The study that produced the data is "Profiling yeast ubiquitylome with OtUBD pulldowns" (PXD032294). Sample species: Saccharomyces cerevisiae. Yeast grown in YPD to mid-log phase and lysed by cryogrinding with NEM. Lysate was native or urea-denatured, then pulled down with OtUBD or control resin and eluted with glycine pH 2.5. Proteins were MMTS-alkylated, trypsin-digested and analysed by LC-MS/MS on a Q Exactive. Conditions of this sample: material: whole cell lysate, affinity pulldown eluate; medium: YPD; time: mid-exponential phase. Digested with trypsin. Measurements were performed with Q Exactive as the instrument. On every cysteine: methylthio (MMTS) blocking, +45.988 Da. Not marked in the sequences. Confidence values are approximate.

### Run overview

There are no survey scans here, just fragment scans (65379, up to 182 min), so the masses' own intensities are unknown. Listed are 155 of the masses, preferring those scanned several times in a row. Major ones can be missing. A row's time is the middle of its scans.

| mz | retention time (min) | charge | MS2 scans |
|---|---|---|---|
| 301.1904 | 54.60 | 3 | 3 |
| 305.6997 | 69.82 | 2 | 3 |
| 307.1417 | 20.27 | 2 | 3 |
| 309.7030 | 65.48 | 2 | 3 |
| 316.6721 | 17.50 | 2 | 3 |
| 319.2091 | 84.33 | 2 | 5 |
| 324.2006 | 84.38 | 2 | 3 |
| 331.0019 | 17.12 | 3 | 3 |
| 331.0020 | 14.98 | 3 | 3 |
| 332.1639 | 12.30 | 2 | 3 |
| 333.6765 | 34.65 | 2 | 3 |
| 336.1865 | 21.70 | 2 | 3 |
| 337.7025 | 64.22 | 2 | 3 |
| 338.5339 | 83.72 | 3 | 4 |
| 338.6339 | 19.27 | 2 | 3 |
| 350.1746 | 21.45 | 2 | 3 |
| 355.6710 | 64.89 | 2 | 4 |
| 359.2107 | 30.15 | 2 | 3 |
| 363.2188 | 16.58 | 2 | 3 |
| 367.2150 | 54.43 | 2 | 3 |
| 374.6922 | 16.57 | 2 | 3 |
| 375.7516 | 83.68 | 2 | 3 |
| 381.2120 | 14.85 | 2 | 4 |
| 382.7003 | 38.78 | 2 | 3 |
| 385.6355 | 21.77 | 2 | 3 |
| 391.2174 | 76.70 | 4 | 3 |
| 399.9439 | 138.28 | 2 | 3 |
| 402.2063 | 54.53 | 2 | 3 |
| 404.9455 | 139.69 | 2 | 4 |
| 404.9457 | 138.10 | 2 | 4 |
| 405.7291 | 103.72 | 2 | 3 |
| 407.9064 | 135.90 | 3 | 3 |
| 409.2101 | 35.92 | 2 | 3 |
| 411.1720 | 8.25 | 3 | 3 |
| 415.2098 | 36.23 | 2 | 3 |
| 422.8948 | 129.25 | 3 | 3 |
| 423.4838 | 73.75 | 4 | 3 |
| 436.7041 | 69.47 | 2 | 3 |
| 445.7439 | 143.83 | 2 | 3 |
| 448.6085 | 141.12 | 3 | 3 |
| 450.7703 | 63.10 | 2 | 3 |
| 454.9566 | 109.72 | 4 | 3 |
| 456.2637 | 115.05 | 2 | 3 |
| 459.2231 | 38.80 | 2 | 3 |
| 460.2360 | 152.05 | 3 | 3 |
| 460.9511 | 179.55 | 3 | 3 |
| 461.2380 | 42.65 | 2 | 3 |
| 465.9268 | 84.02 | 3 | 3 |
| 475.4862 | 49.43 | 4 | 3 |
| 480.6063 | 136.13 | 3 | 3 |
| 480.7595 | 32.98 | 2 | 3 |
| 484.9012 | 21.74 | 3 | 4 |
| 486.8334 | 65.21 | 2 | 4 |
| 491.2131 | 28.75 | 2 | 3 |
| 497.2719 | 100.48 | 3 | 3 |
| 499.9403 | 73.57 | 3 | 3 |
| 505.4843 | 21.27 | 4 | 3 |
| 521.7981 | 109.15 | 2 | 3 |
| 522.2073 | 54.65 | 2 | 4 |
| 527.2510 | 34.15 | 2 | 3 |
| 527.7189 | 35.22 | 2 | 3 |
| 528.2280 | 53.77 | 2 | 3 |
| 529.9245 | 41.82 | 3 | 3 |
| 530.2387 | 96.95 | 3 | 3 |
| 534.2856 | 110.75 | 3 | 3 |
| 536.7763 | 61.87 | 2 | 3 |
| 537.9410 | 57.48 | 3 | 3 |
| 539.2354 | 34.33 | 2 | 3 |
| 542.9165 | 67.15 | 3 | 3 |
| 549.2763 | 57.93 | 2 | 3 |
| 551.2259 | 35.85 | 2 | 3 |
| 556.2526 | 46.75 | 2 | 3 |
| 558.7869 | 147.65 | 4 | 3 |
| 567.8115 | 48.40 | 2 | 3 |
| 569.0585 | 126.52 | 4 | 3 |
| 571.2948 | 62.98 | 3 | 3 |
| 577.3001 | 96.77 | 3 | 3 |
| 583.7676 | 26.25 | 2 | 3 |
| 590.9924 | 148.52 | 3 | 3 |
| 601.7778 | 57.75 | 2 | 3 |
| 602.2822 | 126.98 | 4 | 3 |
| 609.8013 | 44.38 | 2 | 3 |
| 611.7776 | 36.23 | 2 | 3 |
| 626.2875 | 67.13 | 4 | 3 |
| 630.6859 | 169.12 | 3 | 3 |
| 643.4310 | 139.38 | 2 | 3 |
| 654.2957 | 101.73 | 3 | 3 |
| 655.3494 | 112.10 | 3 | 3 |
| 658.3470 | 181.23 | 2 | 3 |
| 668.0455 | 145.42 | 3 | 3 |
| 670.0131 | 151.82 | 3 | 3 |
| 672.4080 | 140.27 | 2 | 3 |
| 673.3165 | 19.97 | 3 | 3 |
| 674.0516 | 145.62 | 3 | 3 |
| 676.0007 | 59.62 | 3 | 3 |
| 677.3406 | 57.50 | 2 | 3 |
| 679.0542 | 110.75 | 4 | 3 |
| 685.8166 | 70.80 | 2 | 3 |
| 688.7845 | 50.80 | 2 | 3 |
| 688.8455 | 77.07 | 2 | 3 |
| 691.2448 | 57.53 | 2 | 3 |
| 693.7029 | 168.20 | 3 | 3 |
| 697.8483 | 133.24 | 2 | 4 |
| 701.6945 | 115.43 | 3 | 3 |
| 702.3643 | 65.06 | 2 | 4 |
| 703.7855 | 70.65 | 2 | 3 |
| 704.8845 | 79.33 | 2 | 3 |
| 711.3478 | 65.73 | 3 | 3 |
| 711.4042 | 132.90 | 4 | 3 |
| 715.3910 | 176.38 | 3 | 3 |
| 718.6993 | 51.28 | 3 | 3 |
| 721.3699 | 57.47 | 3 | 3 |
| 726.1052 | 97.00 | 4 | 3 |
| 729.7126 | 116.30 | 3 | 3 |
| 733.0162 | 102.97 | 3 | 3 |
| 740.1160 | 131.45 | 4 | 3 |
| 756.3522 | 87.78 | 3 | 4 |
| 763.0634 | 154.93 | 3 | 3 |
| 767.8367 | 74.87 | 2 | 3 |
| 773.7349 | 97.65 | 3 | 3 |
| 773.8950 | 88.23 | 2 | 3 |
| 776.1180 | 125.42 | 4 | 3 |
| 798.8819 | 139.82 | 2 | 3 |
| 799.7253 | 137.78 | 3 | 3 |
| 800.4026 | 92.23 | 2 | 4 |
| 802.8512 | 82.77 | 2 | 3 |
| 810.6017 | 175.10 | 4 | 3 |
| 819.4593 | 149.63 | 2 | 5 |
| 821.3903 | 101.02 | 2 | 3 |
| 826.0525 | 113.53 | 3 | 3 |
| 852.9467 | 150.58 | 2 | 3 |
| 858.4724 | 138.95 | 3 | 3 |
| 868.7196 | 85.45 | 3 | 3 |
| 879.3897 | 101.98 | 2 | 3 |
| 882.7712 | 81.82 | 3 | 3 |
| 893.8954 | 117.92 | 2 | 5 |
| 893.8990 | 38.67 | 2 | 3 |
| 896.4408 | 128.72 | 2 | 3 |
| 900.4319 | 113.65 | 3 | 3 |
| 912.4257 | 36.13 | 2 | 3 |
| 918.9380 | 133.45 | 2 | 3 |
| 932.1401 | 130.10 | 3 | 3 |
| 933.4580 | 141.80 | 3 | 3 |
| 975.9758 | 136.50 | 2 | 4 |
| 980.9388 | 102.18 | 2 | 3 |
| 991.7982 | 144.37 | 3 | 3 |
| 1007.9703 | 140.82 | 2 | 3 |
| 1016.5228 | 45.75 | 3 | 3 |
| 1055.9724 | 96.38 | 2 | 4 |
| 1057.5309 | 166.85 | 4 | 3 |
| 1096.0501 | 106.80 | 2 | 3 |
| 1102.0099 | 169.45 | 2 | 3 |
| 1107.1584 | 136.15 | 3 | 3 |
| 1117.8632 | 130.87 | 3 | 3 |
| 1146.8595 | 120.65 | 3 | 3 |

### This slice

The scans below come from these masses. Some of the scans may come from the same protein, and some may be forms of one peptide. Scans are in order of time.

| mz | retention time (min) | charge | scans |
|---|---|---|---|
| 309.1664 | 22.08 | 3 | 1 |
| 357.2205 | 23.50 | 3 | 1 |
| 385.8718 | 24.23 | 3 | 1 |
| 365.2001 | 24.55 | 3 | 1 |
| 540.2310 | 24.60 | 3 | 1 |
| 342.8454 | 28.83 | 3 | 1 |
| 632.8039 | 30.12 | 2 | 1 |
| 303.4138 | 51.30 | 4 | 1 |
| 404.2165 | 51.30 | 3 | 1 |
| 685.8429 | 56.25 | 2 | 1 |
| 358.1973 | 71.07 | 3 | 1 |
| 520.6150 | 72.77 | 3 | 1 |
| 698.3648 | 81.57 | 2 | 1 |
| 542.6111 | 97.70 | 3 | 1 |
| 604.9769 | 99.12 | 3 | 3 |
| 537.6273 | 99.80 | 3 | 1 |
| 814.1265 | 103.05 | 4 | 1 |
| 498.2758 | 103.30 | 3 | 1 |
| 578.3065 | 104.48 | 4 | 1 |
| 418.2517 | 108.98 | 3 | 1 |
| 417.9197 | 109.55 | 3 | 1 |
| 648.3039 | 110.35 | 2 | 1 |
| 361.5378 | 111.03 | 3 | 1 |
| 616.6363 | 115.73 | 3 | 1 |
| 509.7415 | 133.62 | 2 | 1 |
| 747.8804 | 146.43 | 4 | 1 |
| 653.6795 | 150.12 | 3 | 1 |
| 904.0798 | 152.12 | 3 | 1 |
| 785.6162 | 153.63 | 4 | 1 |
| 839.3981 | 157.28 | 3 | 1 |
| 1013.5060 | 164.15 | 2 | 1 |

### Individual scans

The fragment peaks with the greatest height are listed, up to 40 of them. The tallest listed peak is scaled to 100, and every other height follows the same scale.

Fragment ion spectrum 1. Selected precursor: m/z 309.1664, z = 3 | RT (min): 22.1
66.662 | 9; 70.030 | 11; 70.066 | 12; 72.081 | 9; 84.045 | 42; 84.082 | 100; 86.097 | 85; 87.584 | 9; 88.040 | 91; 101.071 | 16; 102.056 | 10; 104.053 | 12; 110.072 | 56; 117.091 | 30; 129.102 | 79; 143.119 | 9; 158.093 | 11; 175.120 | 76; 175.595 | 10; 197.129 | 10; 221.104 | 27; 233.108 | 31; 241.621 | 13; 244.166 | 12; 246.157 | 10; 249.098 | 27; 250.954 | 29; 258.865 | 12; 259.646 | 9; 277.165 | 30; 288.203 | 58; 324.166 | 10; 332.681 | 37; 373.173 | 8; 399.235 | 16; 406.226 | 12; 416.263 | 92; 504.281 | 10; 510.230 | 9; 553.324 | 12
Peaks accounted for: none
Suggested sequence: unidentified

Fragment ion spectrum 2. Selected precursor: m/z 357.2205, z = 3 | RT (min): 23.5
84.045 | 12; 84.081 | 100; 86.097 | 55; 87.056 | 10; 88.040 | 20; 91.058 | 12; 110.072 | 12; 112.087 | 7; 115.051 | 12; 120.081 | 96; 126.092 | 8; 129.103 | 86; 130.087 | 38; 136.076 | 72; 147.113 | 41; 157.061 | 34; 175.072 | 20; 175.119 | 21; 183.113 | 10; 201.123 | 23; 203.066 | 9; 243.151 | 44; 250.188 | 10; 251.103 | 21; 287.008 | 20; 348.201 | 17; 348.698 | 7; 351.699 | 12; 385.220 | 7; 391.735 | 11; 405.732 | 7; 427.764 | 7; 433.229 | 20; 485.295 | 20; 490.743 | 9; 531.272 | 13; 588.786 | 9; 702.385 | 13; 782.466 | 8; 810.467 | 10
Peaks accounted for:
84.045	Q-NH3 immonium
84.081	K-NH3 immonium
86.097	L/I immonium
112.087	R-NH3 immonium
129.103	y1-H2O
130.087	y1-NH3
147.113	y1
405.732	b8++
427.764	y8++
782.466	a8
810.467	b8
Suggested sequence: SKRPQGGVIK
How sure: 0.90
From: Ribosome biogenesis protein UTP30 (UTP30, P36144)

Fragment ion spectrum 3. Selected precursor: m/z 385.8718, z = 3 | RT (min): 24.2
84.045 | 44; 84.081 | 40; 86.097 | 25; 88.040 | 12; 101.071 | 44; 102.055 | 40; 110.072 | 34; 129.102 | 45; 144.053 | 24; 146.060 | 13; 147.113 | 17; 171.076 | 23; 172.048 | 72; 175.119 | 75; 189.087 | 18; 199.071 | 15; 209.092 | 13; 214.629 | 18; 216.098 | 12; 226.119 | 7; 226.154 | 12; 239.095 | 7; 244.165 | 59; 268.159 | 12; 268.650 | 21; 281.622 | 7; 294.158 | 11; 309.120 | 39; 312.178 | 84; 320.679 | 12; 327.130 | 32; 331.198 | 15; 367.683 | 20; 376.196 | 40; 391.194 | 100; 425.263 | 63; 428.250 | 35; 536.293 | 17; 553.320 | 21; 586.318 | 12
Peaks accounted for:
84.045	E-H2O immonium
84.081	K-NH3 immonium
102.055	E immonium
129.102	y1-H2O
147.113	y1
214.629	y4++
226.119	b2-NH3
226.154	y2-H2O
244.165	y2
331.198	y3
428.250	y4
586.318	y6
Suggested sequence: NKPTEGTPSPK
How sure: 0.90
From: DNA ligase 1 (CDC9, P04819)

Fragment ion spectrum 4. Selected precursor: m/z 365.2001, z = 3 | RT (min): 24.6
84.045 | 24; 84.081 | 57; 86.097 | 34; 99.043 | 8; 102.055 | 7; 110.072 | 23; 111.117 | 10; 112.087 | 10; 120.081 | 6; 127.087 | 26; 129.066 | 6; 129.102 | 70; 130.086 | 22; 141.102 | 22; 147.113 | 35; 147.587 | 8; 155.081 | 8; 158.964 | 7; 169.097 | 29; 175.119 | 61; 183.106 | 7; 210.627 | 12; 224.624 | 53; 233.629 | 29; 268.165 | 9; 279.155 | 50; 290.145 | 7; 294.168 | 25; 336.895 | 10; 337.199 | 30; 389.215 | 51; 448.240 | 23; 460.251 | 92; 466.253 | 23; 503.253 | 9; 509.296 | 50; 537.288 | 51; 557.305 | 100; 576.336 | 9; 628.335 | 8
Peaks accounted for:
110.072	H immonium
112.087	R-NH3 immonium
141.102	internal AP-CO
147.587	b2++
169.097	internal AP
175.119	y1
183.106	b3++
224.624	b4-H2O++
233.629	b4++
268.165	internal PAV
279.155	y5++
290.145	y2
294.168	b2
389.215	y3
448.240	b4-H2O
460.251	y4
466.253	b4
509.296	a5
537.288	b5
557.305	y5
628.335	y6
Suggested sequence: RHATAPAVDR
How sure: 0.99
From: Protein SNA3 (SNA3, P14359)

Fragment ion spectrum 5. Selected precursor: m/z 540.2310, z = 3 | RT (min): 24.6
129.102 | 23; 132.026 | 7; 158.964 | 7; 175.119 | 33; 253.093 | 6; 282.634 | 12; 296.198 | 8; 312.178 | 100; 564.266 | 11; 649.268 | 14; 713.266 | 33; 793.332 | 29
Peaks accounted for:
175.119	y1
253.093	internal DH
282.634	y4++
312.178	y2
564.266	y4
649.268	b5-CH4SO
713.266	b5
793.332	y6
Suggested sequence: [Acetyl]-M[Oxidation]DRDHINDHDHR
How sure: 0.90
From: Protein SNA3 (SNA3, P14359)

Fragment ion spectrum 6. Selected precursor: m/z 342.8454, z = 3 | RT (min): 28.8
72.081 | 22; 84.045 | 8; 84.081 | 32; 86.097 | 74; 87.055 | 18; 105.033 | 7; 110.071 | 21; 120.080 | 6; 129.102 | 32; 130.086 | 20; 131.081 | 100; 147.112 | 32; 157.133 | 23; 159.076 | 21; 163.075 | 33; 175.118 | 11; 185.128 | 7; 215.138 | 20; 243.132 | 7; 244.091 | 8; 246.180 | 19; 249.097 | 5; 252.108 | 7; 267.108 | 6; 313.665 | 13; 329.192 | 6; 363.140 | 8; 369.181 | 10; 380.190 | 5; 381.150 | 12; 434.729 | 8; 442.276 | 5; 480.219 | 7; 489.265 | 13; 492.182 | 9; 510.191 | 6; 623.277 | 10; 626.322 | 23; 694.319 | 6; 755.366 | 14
Peaks accounted for:
72.081	V immonium
84.045	E-H2O immonium
84.081	K-NH3 immonium
86.097	L/I immonium
87.055	N immonium
110.071	H immonium
129.102	y1-H2O
130.086	y1-NH3
131.081	a2
147.112	y1
157.133	internal AL-CO
159.076	b2
185.128	internal AL
215.138	internal LE-CO
243.132	internal LE
244.091	internal NE
246.180	y2
249.097	internal EH-H2O
252.108	internal HN
267.108	internal EH
313.665	y5++
363.140	internal EHN-H2O
369.181	y6-H2O++
380.190	internal LEH
381.150	internal EHN
434.729	y7++
480.219	internal HNEV
489.265	y4
510.191	internal EHNE
626.322	y5
755.366	y6
Suggested sequence: SALEHNEVK
How sure: 0.99
From: SRP-independent targeting protein 3 (PHO88, P38264)

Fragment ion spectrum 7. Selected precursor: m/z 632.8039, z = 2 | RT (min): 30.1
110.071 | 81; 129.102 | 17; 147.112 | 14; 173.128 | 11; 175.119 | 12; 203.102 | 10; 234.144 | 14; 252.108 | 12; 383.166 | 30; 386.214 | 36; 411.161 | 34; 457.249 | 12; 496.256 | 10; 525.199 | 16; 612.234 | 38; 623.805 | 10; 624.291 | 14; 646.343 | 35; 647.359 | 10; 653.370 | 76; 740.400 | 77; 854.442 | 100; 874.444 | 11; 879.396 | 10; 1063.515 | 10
Peaks accounted for:
110.071	H immonium
175.119	y1
252.108	internal HN
383.166	a4
386.214	y3
411.161	b4
457.249	y4
496.256	y9++
525.199	b5
612.234	b6
624.291	prec-NH3++
653.370	y6
740.400	y7
854.442	y8
879.396	b9
Suggested sequence: DSAHNSPVAPNR
How sure: 0.99
From: Chitin synthase 2 (CHS2, P14180)

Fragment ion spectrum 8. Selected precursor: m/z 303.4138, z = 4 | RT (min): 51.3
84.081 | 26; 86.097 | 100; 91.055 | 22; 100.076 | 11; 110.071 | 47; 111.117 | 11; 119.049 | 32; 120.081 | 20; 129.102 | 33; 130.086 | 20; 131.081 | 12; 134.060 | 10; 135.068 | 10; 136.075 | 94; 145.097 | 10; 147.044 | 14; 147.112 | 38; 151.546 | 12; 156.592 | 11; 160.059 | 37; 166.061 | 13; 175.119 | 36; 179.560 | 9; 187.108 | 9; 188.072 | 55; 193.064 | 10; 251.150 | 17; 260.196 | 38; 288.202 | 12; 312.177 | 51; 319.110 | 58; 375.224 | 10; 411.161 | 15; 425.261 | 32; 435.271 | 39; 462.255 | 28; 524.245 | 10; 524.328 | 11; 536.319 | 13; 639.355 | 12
Peaks accounted for:
86.097	L/I immonium
110.071	H immonium
136.075	Y immonium
156.592	y2++
175.119	y1
312.177	y2
411.161	internal HSAD
425.261	y3
524.328	y4
639.355	y5
Suggested sequence: YIHSADVLHR
How sure: 0.85
Lower-ranked matches: YIHSADVIHR, probability 0.10
The I/L forms fit the peaks equally well.
From: Mitogen-activated protein kinase SLT2/MPK1 (SLT2, Q00772) (or a close relative)

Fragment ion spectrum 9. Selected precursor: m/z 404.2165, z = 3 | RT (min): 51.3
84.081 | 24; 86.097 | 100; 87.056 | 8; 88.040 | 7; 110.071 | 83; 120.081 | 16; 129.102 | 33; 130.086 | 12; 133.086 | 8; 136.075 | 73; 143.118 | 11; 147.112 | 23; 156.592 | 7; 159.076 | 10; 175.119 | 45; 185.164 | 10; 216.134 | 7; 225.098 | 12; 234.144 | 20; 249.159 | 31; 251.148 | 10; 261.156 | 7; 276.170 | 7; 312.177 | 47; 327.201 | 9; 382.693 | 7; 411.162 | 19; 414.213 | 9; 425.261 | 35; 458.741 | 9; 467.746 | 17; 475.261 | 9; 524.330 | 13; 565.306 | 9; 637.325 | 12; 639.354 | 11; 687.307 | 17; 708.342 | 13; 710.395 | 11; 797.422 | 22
The same neutral mass as scan 8, at another charge and at about the same time. Shared peaks include that scan's y1, y2, y2++, y3, y4 and y5.
Peaks accounted for:
86.097	L/I immonium
88.040	D immonium
110.071	H immonium
136.075	Y immonium
156.592	y2++
159.076	internal SA
175.119	y1
225.098	internal HS
249.159	a2
251.148	internal IH
312.177	y2
411.162	internal HSAD
414.213	b3
425.261	y3
458.741	y8-H2O++
467.746	y8++
524.330	y4
639.354	y5
687.307	b6
710.395	y6
797.422	y7
Suggested sequence: YIHSADVLHR
How sure: 0.85
Lower-ranked matches: YIHSADVIHR, probability 0.10
The I/L forms fit the peaks equally well.
From: Mitogen-activated protein kinase SLT2/MPK1 (SLT2, Q00772) (or a close relative)

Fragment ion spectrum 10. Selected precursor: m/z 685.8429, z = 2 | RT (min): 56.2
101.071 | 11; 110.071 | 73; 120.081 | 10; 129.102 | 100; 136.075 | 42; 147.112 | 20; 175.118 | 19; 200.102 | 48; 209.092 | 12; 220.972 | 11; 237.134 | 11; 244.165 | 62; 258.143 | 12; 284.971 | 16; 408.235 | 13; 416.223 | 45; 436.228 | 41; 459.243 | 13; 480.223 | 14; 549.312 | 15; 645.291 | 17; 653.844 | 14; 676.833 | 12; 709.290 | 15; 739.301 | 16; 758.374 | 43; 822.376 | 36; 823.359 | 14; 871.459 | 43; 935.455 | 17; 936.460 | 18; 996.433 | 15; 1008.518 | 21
Peaks accounted for:
101.071	Q immonium
110.071	H immonium
175.118	y1
200.102	b2
408.235	a4
416.223	y4-CH4SO
436.228	b4
480.223	y4
549.312	b5
645.291	y6-CH4SO
653.844	prec-CH4SO++
676.833	prec-H2O++
709.290	y6
758.374	y7-CH4SO
822.376	y7
871.459	y8-CH4SO
935.455	y8
936.460	y8 isotope
1008.518	y9-CH4SO
Suggested sequence: AQVHLLNDGTM[Oxidation]R
How sure: 0.99
From: DNA ligase 1 (CDC9, P04819)

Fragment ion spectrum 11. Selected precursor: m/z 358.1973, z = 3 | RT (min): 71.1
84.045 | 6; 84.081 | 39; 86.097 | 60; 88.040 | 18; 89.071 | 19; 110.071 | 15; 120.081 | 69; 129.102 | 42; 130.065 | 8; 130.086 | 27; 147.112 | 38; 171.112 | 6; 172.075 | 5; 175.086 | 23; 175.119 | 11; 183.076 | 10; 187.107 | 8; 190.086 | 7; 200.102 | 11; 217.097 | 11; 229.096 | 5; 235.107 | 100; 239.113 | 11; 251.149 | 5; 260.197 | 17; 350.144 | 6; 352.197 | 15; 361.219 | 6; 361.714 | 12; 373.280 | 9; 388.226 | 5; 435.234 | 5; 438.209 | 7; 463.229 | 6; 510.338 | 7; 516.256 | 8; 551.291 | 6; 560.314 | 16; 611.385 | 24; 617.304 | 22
Peaks accounted for:
84.045	Q-NH3 immonium
84.081	K-NH3 immonium
86.097	L/I immonium
88.040	a1
110.071	H immonium
120.081	F immonium
129.102	y1-H2O
130.086	y1-NH3
147.112	y1
200.102	internal AQ
235.107	a2
239.113	internal TH
251.149	internal HI
260.197	y2
352.197	prec-H2O+++
361.219	y6-H2O++
361.714	y6-NH3++
373.280	y3
438.209	internal AQTH
510.338	y4
611.385	y5
Suggested sequence: DFAQTHILK
How sure: 0.99
From: Probable metalloprotease ARX1 (ARX1, Q03862)

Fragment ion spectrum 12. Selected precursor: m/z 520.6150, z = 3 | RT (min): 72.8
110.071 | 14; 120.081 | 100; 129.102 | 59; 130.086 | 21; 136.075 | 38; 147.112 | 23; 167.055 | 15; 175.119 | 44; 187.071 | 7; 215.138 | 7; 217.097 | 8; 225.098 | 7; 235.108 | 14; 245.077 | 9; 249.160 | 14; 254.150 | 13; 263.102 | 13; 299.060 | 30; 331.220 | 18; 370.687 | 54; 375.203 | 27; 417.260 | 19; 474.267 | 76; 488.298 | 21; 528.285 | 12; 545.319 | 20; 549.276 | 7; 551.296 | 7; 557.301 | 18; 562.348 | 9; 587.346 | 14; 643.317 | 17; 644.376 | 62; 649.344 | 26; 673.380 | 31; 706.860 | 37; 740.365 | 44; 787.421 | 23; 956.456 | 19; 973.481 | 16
Peaks accounted for:
120.081	F immonium
175.119	y1
187.071	internal EG
375.203	y3
417.260	b3
474.267	y4
488.298	b4
545.319	b5
587.346	y5
644.376	y6
673.380	b6
787.421	b7
956.456	b9-NH3
973.481	b9
Suggested sequence: RFLAGQNEGIVAER
How sure: 0.99
From: Probable metalloprotease ARX1 (ARX1, Q03862)

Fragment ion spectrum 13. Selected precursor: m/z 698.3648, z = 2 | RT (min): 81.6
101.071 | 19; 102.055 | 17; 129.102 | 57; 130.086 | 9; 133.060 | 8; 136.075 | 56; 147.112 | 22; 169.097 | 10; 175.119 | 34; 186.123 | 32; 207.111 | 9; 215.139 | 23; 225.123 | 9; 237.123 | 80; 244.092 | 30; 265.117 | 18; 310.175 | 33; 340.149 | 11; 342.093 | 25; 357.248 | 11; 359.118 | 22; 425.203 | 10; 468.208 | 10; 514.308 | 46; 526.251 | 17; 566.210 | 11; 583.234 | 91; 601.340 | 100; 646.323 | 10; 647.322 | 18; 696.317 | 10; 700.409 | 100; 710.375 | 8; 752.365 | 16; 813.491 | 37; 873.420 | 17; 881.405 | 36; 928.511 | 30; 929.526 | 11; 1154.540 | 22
Peaks accounted for:
101.071	Q immonium
175.119	y1
207.111	b2-H2O
225.123	b2
244.092	internal DQ
340.149	b3
359.118	internal DQD
468.208	b4
514.308	y4
566.210	b5-NH3
583.234	b5
601.340	y5
696.317	b6
700.409	y6
813.491	y7
928.511	y8
Suggested sequence: [Gln->pyro-Glu]-QLDQDIVSPNKR
How sure: 0.99
From: Conserved oligomeric Golgi complex subunit 5 (COG5, P53951)

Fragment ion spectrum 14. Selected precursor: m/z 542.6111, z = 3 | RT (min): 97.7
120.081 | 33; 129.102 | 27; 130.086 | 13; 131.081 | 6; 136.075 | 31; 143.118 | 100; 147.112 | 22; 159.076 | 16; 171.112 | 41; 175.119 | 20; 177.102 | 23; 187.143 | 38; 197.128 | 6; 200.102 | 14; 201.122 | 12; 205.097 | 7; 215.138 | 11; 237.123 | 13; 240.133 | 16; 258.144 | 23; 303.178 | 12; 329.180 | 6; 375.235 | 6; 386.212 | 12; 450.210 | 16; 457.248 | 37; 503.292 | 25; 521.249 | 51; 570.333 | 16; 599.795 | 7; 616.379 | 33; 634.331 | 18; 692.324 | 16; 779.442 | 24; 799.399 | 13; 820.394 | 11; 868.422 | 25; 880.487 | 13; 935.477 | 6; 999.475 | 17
Peaks accounted for:
136.075	Y immonium
175.119	y1
303.178	y3
386.212	y4-CH4SO
450.210	y4
457.248	y5-CH4SO
521.249	y5
570.333	y6-CH4SO
634.331	y6
692.324	b6
820.394	y8
Suggested sequence: YKDIGDLGEIAM[Oxidation]GAR selected as M+1
How sure: 0.90
From: DNA ligase 1 (CDC9, P04819)

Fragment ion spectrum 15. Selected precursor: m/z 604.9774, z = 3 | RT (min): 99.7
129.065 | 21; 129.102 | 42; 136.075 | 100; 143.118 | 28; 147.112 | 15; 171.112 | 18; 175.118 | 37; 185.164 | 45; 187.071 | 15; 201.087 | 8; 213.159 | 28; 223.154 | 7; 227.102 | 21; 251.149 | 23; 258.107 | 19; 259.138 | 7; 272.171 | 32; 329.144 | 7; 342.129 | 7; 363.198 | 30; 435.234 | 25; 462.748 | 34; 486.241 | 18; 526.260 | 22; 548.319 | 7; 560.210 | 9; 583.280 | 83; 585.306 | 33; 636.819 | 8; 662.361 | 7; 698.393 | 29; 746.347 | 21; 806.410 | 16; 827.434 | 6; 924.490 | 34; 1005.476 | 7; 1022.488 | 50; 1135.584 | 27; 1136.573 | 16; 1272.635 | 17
Peaks accounted for:
129.065	b2
136.075	Y immonium
175.118	y1
258.107	b3
272.171	y2
329.144	b4
435.234	y3
548.319	y4
636.819	y11++
662.361	y5
806.410	y7
1022.488	y9
1135.584	y10
1272.635	y11
Suggested sequence: AGEAVIHLSEGSNLYPR
How sure: 0.99
From: Chitin synthase 2 (CHS2, P14180)

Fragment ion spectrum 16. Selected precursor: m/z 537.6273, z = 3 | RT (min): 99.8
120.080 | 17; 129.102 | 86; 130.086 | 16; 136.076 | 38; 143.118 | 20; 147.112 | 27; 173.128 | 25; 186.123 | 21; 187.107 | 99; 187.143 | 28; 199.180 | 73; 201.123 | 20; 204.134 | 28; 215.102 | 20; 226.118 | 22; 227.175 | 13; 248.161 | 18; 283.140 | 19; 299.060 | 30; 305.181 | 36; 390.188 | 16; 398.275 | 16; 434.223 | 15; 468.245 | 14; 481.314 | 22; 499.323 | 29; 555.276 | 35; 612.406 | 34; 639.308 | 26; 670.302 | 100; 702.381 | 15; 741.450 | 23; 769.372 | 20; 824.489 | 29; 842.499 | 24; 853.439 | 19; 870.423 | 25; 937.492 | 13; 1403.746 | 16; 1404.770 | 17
Peaks accounted for:
129.102	y1-H2O
130.086	y1-NH3
136.076	Y immonium
147.112	y1
173.128	internal VT-CO
186.123	b2
187.107	y2-NH3
201.123	internal VT
204.134	y2
215.102	internal VD
305.181	y3
398.275	b4
468.245	y4
481.314	b5-H2O
499.323	b5
555.276	y5
612.406	b6
670.302	y6
741.450	b7
769.372	y7
824.489	b8-H2O
842.499	b8
870.423	y8
Suggested sequence: KGLVTLETVDSYTGK
How sure: 0.99
From: Probable metalloprotease ARX1 (ARX1, Q03862)

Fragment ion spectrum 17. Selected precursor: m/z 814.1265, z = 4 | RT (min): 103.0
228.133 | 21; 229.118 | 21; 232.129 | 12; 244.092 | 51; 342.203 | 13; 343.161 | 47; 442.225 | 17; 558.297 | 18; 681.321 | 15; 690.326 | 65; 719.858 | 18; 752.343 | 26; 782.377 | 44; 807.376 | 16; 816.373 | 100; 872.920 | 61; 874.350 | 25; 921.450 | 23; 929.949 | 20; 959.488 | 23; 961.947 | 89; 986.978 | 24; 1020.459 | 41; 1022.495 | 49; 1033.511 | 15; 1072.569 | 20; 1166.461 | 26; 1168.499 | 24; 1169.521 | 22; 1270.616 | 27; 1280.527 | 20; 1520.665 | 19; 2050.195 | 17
Peaks accounted for:
244.092	y2-NH3
342.203	internal IVE
752.343	b14++
807.376	b15-H2O++
816.373	b15++
872.920	b16++
874.350	y7
986.978	b18++
1166.461	y9
Suggested sequence: IREDKGVEDATSSDQIVELYENQSHM[Oxidation]QN selected as M+2
How sure: 0.60
From: DNA ligase 1 (CDC9, P04819), if the peptide is right

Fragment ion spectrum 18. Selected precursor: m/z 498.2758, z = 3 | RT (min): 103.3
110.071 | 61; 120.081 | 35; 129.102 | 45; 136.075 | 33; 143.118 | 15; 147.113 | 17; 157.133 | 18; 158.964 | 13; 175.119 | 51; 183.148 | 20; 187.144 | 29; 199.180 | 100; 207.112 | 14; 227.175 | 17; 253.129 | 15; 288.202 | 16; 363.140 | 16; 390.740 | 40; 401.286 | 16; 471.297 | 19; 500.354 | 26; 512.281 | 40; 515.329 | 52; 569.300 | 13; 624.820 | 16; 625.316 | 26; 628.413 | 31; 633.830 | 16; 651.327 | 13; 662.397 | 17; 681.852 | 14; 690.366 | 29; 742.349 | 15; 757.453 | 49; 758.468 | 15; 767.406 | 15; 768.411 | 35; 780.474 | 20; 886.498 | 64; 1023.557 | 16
Peaks accounted for:
110.071	H immonium
175.119	y1
199.180	a2
227.175	b2
288.202	y2
401.286	y3
512.281	y8++
515.329	y4
569.300	y9++
624.820	y10-H2O++
625.316	y10-NH3++
628.413	y5
633.830	y10++
681.852	y11-NH3++
690.366	y11++
757.453	y6
886.498	y7
1023.557	y8
Suggested sequence: LLENHEELNLLR
How sure: 0.99
From: Phosphatidylinositol 4,5-bisphosphate 5-phosphatase INP54 (INP54, Q08227)

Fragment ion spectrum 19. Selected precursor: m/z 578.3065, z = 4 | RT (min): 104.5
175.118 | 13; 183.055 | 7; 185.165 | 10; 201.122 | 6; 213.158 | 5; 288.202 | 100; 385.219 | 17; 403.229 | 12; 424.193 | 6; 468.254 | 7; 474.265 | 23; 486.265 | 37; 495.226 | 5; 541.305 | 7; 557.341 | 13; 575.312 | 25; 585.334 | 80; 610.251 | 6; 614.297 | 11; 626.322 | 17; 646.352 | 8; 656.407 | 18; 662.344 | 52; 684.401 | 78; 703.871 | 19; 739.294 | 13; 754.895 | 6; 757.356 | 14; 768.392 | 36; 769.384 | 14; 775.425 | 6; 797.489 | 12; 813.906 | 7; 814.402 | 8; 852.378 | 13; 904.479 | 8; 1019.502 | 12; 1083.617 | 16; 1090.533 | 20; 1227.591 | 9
Peaks accounted for:
175.118	y1
185.165	internal VI-CO
201.122	internal TV
213.158	internal VI
288.202	y2
385.219	b3
403.229	y3
424.193	internal SAQH
468.254	b4-H2O
474.265	y4
486.265	b4
557.341	a5
575.312	y5
585.334	b5
614.297	y11++
646.352	b12++
656.407	a6
662.344	y6
684.401	b6
703.871	b13++
757.356	y14++
768.392	b14++
775.425	y7
797.489	b7
813.906	y15++
814.402	y15++ isotope
904.479	y8
1019.502	y9
1083.617	b10
1090.533	y10
1227.591	y11
Suggested sequence: RIDTVVISAQHADEISTADLR
How sure: 0.99
From: S-adenosylmethionine synthase 2 (SAM2, P19358)

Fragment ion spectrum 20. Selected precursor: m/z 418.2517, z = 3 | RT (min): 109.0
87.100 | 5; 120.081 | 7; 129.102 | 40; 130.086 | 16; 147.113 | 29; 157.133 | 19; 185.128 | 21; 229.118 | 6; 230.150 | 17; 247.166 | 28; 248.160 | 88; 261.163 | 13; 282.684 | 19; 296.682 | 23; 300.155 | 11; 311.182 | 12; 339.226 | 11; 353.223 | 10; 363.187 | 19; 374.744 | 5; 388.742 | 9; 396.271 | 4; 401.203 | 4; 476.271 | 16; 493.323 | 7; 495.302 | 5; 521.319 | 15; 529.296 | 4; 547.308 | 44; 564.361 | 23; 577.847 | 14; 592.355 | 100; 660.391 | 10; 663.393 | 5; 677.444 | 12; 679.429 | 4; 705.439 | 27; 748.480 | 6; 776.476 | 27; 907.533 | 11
Peaks accounted for: none
Suggested sequence: no confident match

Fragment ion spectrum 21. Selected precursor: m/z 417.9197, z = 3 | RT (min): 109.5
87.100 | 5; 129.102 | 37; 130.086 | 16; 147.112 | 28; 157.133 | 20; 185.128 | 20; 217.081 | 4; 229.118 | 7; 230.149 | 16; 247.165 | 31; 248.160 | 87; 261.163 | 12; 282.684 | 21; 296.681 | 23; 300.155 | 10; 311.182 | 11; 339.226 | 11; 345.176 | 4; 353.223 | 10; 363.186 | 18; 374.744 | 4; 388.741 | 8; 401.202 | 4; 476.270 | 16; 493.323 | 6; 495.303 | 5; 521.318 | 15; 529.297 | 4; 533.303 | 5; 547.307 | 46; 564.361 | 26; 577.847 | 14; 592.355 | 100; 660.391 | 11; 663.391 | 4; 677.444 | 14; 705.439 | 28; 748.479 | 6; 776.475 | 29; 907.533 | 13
Peaks accounted for: none
Suggested sequence: no confident match

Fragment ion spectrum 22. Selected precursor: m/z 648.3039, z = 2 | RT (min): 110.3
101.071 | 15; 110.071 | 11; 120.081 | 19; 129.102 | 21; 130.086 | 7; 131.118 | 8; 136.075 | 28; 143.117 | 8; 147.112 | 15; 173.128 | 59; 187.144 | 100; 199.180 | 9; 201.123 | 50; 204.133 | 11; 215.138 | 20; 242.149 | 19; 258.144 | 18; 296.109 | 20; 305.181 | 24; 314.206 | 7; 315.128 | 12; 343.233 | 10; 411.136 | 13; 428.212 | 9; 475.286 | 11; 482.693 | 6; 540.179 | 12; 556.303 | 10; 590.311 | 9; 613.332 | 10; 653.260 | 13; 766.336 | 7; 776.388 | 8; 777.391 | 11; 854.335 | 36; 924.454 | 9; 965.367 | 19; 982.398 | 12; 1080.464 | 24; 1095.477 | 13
Peaks accounted for:
101.071	Q immonium
129.102	y1-H2O
130.086	y1-NH3
147.112	y1
173.128	a2
201.123	b2
204.133	y2
305.181	y3
314.206	b3
475.286	y5
482.693	y9-H2O++
590.311	y6
854.335	y8
965.367	y9-NH3
982.398	y9
1095.477	y10
Suggested sequence: SLLQCDDGITGK
How sure: 0.99
From: Mitochondrial import inner membrane translocase subunit TIM21 (TIM21, P53220)

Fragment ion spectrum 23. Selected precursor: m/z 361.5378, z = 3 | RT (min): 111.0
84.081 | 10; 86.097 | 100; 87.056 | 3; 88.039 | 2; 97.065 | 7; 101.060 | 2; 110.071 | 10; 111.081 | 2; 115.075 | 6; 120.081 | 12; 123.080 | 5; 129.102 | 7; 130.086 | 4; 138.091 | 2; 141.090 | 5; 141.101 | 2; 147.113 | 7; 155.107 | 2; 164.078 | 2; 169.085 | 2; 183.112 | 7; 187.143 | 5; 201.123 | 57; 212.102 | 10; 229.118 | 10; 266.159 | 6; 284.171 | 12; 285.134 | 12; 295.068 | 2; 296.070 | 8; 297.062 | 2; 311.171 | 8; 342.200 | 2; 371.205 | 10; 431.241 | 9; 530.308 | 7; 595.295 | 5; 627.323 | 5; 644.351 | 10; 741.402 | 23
Peaks accounted for:
84.081	K-NH3 immonium
86.097	L/I immonium
87.056	N immonium
88.039	D immonium
110.071	H immonium
120.081	F immonium
129.102	y1-H2O
130.086	y1-NH3
147.113	y1
201.123	a2
212.102	internal PN
229.118	b2
266.159	y2-H2O
284.171	y2
285.134	internal FH
311.171	internal PNV
342.200	b3
371.205	y6++
431.241	y3
530.308	y4
595.295	internal PNVFH
627.323	y5-NH3
644.351	y5
741.402	y6
Suggested sequence: LDLPNVFHK
How sure: 0.99
From: Chitin synthase 2 (CHS2, P14180)

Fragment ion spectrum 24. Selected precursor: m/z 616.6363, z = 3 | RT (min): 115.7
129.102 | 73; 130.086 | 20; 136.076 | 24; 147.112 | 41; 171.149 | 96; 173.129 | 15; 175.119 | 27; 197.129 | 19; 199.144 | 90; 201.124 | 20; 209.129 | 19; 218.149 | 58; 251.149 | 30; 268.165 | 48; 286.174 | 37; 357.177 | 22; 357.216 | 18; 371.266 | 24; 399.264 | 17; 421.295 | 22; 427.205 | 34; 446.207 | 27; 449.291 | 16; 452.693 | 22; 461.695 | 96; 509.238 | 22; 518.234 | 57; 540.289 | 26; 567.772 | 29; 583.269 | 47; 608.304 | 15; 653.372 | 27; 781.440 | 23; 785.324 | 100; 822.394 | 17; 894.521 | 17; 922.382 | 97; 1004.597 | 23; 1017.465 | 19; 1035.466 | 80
Peaks accounted for:
175.119	y1
427.205	y3
540.289	y4
653.372	y5
894.521	y7
Suggested sequence: IGTGFSDEM[Oxidation]LQLLHDR
How sure: 0.90
From: DNA ligase 1 (CDC9, P04819)

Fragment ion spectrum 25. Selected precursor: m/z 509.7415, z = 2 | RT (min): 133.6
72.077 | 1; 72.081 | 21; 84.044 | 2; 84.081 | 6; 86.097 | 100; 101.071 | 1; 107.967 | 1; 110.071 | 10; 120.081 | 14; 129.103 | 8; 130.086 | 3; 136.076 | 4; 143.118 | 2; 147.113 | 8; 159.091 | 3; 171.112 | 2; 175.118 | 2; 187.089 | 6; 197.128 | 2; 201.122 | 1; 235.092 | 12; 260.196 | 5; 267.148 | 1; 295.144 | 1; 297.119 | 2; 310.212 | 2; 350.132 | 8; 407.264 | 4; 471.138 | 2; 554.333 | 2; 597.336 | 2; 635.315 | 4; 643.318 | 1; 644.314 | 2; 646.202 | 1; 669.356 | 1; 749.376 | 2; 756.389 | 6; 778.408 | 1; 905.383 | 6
Peaks accounted for:
84.081	K-NH3 immonium
86.097	L/I immonium
120.081	F immonium
129.103	y1-H2O
130.086	y1-NH3
147.113	y1
235.092	a2
260.196	y2
267.148	internal FF-CO
295.144	internal FF
350.132	internal SDF
407.264	y3
554.333	y4
669.356	y5
756.389	y6
905.383	y7
Suggested sequence: ICSDFFIK
How sure: 0.99
From: DNA ligase 1 (CDC9, P04819)

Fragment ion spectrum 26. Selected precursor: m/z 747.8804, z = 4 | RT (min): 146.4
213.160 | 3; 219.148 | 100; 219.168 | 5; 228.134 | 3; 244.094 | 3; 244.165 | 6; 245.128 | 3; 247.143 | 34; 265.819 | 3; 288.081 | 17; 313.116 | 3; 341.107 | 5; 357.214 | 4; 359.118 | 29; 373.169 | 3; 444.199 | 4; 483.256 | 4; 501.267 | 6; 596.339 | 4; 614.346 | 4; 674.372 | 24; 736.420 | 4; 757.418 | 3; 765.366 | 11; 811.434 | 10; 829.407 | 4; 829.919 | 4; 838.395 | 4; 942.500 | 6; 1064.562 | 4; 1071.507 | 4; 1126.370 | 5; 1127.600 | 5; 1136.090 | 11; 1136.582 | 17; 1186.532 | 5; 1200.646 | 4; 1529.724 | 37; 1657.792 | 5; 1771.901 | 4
Peaks accounted for:
213.160	internal VI
219.148	a2
244.094	internal ADG
245.128	internal PF
247.143	b2
288.081	internal DGD
357.214	internal GSVI
359.118	internal ADGD
373.169	internal DIGS
674.372	y6
765.366	y13++
811.434	y7
829.407	y14++
942.500	y16++
1071.507	y9
1136.090	y21++
1136.582	y21++ isotope
1186.532	y10
1529.724	y13
Suggested sequence: FVADGDIGSGSVIIKPFVDMEHPETSIK
How sure: 0.90
From: Proliferating cell nuclear antigen (POL30, P15873)

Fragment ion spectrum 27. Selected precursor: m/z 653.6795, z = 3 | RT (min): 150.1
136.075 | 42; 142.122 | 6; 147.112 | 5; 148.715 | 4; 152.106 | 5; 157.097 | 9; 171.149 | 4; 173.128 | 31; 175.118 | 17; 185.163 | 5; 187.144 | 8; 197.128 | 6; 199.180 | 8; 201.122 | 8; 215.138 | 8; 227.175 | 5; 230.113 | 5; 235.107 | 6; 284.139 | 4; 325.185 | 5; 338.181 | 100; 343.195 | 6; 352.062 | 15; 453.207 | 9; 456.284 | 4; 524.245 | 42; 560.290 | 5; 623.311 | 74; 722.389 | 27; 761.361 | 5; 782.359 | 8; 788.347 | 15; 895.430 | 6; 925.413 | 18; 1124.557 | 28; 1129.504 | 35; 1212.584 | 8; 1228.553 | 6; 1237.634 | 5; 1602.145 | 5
Peaks accounted for:
136.075	Y immonium
175.118	y1
187.144	a2
197.128	b2-H2O
215.138	b2
230.113	internal TQ
325.185	b3-H2O
338.181	y2
343.195	b3
453.207	y3
456.284	b4
524.245	y4
623.311	y5
1124.557	b9
1212.584	y10
1237.634	b10
Suggested sequence: LTQLYKDFDLVVADYR
How sure: 0.99
From: Ribosome biogenesis protein UTP30 (UTP30, P36144)

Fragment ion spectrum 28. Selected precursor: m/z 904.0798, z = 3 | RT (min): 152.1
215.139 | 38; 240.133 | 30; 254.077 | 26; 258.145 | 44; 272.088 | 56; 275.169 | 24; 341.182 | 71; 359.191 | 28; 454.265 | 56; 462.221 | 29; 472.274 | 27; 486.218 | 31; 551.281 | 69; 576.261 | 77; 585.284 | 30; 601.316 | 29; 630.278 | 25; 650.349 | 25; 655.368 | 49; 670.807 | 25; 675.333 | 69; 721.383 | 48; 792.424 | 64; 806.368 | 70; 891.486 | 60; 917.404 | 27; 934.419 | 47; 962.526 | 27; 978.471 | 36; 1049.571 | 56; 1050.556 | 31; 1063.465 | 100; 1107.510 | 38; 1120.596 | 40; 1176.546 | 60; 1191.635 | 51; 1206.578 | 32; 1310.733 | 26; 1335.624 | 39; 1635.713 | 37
Peaks accounted for:
258.145	y2-H2O
272.088	b3-H2O
462.221	y4
486.218	b5-H2O
576.261	y5
585.284	b6-H2O
675.333	y6
806.368	y7
917.404	y8-NH3
934.419	y8
1063.465	y9
1176.546	y10
1635.713	y14
Suggested sequence: DSSITVAGSSGLSENEIEQMVNDAEK
How sure: 0.90
From: Import motor subunit, mitochondrial (SSC1, P0CS90)

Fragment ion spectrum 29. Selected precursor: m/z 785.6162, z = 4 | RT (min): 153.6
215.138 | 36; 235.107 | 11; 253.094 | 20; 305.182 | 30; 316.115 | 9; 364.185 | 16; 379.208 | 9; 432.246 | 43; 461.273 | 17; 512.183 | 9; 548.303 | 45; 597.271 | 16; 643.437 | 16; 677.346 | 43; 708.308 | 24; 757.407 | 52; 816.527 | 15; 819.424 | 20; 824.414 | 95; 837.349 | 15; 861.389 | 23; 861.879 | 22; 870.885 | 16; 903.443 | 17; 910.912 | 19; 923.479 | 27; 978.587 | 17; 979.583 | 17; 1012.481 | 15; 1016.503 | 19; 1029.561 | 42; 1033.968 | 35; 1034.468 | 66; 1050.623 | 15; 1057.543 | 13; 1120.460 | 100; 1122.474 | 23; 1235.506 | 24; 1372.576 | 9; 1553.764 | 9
Peaks accounted for:
215.138	b2
316.115	internal DEA
364.185	internal YLS
512.183	y4
708.308	y6
837.349	y7
861.389	y22+++
870.885	y15-H2O++
1120.460	y10
1235.506	y11
1372.576	y12
Suggested sequence: ITVDEALEHPYLSIWHDPADEPVCSEK
How sure: 0.90
From: Mitogen-activated protein kinase SLT2/MPK1 (SLT2, Q00772)

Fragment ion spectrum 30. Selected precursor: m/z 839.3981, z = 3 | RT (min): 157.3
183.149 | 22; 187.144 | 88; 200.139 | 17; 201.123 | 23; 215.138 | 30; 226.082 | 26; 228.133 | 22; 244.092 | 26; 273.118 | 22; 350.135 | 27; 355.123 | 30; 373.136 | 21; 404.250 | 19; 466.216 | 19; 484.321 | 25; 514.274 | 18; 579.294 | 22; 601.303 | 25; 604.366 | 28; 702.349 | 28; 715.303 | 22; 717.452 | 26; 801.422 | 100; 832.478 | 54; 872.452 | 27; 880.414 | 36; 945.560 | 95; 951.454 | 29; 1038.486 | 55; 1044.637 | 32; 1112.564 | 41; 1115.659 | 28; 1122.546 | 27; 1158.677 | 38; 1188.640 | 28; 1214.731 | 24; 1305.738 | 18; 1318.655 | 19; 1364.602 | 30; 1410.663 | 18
Peaks accounted for:
273.118	b3
466.216	y4
1122.546	y19++
1318.655	y11
Suggested sequence: SGQPLTDAHYQSFTYQILCGLK
How sure: 0.60
From: Mitogen-activated protein kinase SLT2/MPK1 (SLT2, Q00772), if the peptide is right

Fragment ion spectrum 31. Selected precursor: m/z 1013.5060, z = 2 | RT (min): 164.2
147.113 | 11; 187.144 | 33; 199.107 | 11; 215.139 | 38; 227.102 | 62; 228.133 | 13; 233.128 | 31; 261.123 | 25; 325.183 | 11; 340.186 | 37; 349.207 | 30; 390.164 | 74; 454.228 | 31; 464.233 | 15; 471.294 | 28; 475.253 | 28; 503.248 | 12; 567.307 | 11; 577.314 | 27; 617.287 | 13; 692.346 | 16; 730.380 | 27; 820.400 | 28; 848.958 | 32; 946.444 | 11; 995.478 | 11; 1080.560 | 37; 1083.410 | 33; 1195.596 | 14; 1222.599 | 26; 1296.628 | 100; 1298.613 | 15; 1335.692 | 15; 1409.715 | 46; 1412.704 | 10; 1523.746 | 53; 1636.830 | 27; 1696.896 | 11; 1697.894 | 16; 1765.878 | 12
Peaks accounted for:
147.113	y1
187.144	internal IT-CO
199.107	internal PE-CO
215.139	internal IT
227.102	internal PE
228.133	internal IN
233.128	a2
261.123	b2
340.186	internal PEI
349.207	y3
390.164	b3
454.228	internal PEIN
464.233	y4
475.253	a4
503.248	b4
567.307	internal PEINI
577.314	y5
617.287	b5
692.346	y6
730.380	b6
820.400	y7
946.444	b8
1080.560	y9
1195.596	y10
1296.628	y11
1409.715	y12
1523.746	y13
1636.830	y14
1765.878	y15
Suggested sequence: YPEINITDFIQDLDTTK
How sure: 0.99
From: DNA ligase 1 (CDC9, P04819)

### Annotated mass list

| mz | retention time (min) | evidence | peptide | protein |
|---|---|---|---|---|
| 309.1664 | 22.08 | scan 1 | unassigned | - |
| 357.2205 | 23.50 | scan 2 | SKRPQGGVIK | UTP30 |
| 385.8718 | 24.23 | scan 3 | NKPTEGTPSPK | CDC9 |
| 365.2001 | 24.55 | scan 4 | RHATAPAVDR | SNA3 |
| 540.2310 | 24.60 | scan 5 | [Acetyl]-M[Oxidation]DRDHINDHDHR | SNA3 |
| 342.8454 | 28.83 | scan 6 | SALEHNEVK | PHO88 |
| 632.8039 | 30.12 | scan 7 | DSAHNSPVAPNR | CHS2 |
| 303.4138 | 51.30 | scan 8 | YIHSADVLHR | SLT2 (or a close relative) |
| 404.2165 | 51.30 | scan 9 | YIHSADVLHR | SLT2 (or a close relative) |
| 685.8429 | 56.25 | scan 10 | AQVHLLNDGTM[Oxidation]R | CDC9 |
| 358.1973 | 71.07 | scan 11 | DFAQTHILK | ARX1 |
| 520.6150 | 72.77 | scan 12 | RFLAGQNEGIVAER | ARX1 |
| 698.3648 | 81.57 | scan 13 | [Gln->pyro-Glu]-QLDQDIVSPNKR | COG5 |
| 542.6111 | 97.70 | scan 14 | YKDIGDLGEIAM[Oxidation]GAR selected as M+1 | CDC9 |
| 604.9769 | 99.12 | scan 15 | AGEAVIHLSEGSNLYPR | CHS2 |
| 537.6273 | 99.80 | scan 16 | KGLVTLETVDSYTGK | ARX1 |
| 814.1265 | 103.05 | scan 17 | IREDKGVEDATSSDQIVELYENQSHM[Oxidation]QN selected as M+2 (uncertain) | CDC9, if the peptide is right |
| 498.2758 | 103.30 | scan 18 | LLENHEELNLLR | INP54 |
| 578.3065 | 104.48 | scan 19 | RIDTVVISAQHADEISTADLR | SAM2 |
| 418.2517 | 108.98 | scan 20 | unassigned | - |
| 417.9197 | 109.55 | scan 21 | unassigned | - |
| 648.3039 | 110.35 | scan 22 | SLLQCDDGITGK | TIM21 |
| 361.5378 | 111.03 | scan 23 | LDLPNVFHK | CHS2 |
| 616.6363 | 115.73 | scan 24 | IGTGFSDEM[Oxidation]LQLLHDR | CDC9 |
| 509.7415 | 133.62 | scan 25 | ICSDFFIK | CDC9 |
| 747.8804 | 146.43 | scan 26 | FVADGDIGSGSVIIKPFVDMEHPETSIK | POL30 |
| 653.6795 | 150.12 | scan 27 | LTQLYKDFDLVVADYR | UTP30 |
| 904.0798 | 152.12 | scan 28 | DSSITVAGSSGLSENEIEQMVNDAEK | SSC1 |
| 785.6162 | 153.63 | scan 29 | ITVDEALEHPYLSIWHDPADEPVCSEK | SLT2 |
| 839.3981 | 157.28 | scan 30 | SGQPLTDAHYQSFTYQILCGLK (uncertain) | SLT2, if the peptide is right |
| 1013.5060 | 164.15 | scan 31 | YPEINITDFIQDLDTTK | CDC9 |

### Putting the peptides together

- Scans 2 and 27: 2 peptides of Ribosome biogenesis protein UTP30 (UTP30, P36144). These scans cover residues 115-130 and 227-236 of its 274 residues.
- Scans 3, 10, 14, 24, 25 and 31: 6 peptides of DNA ligase 1 (CDC9, P04819). These scans cover residues 50-60, 170-177, 233-247, 425-436, 449-465 and 648-663 of its 755 residues. Scan 17 may belong here too.
- Scans 4 and 5: 2 peptides of Protein SNA3 (SNA3, P14359). These scans cover residues 1-12 and 83-92 of its 133 residues.
- Scans 7, 15 and 23: 3 peptides of Chitin synthase 2 (CHS2, P14180). These scans cover residues 81-92, 104-120 and 953-961 of its 963 residues.
- Scans 8, 9 and 29: 2 peptides of Mitogen-activated protein kinase SLT2/MPK1 (SLT2, Q00772). These scans cover residues 143-152 and 307-333 of its 484 residues. 1 of the peptides could also come from a close relative. Scan 30 may belong here too.
- Scans 11, 12 and 16: 3 peptides of Probable metalloprotease ARX1 (ARX1, Q03862). These scans cover residues 249-262, 332-346 and 363-371 of its 593 residues.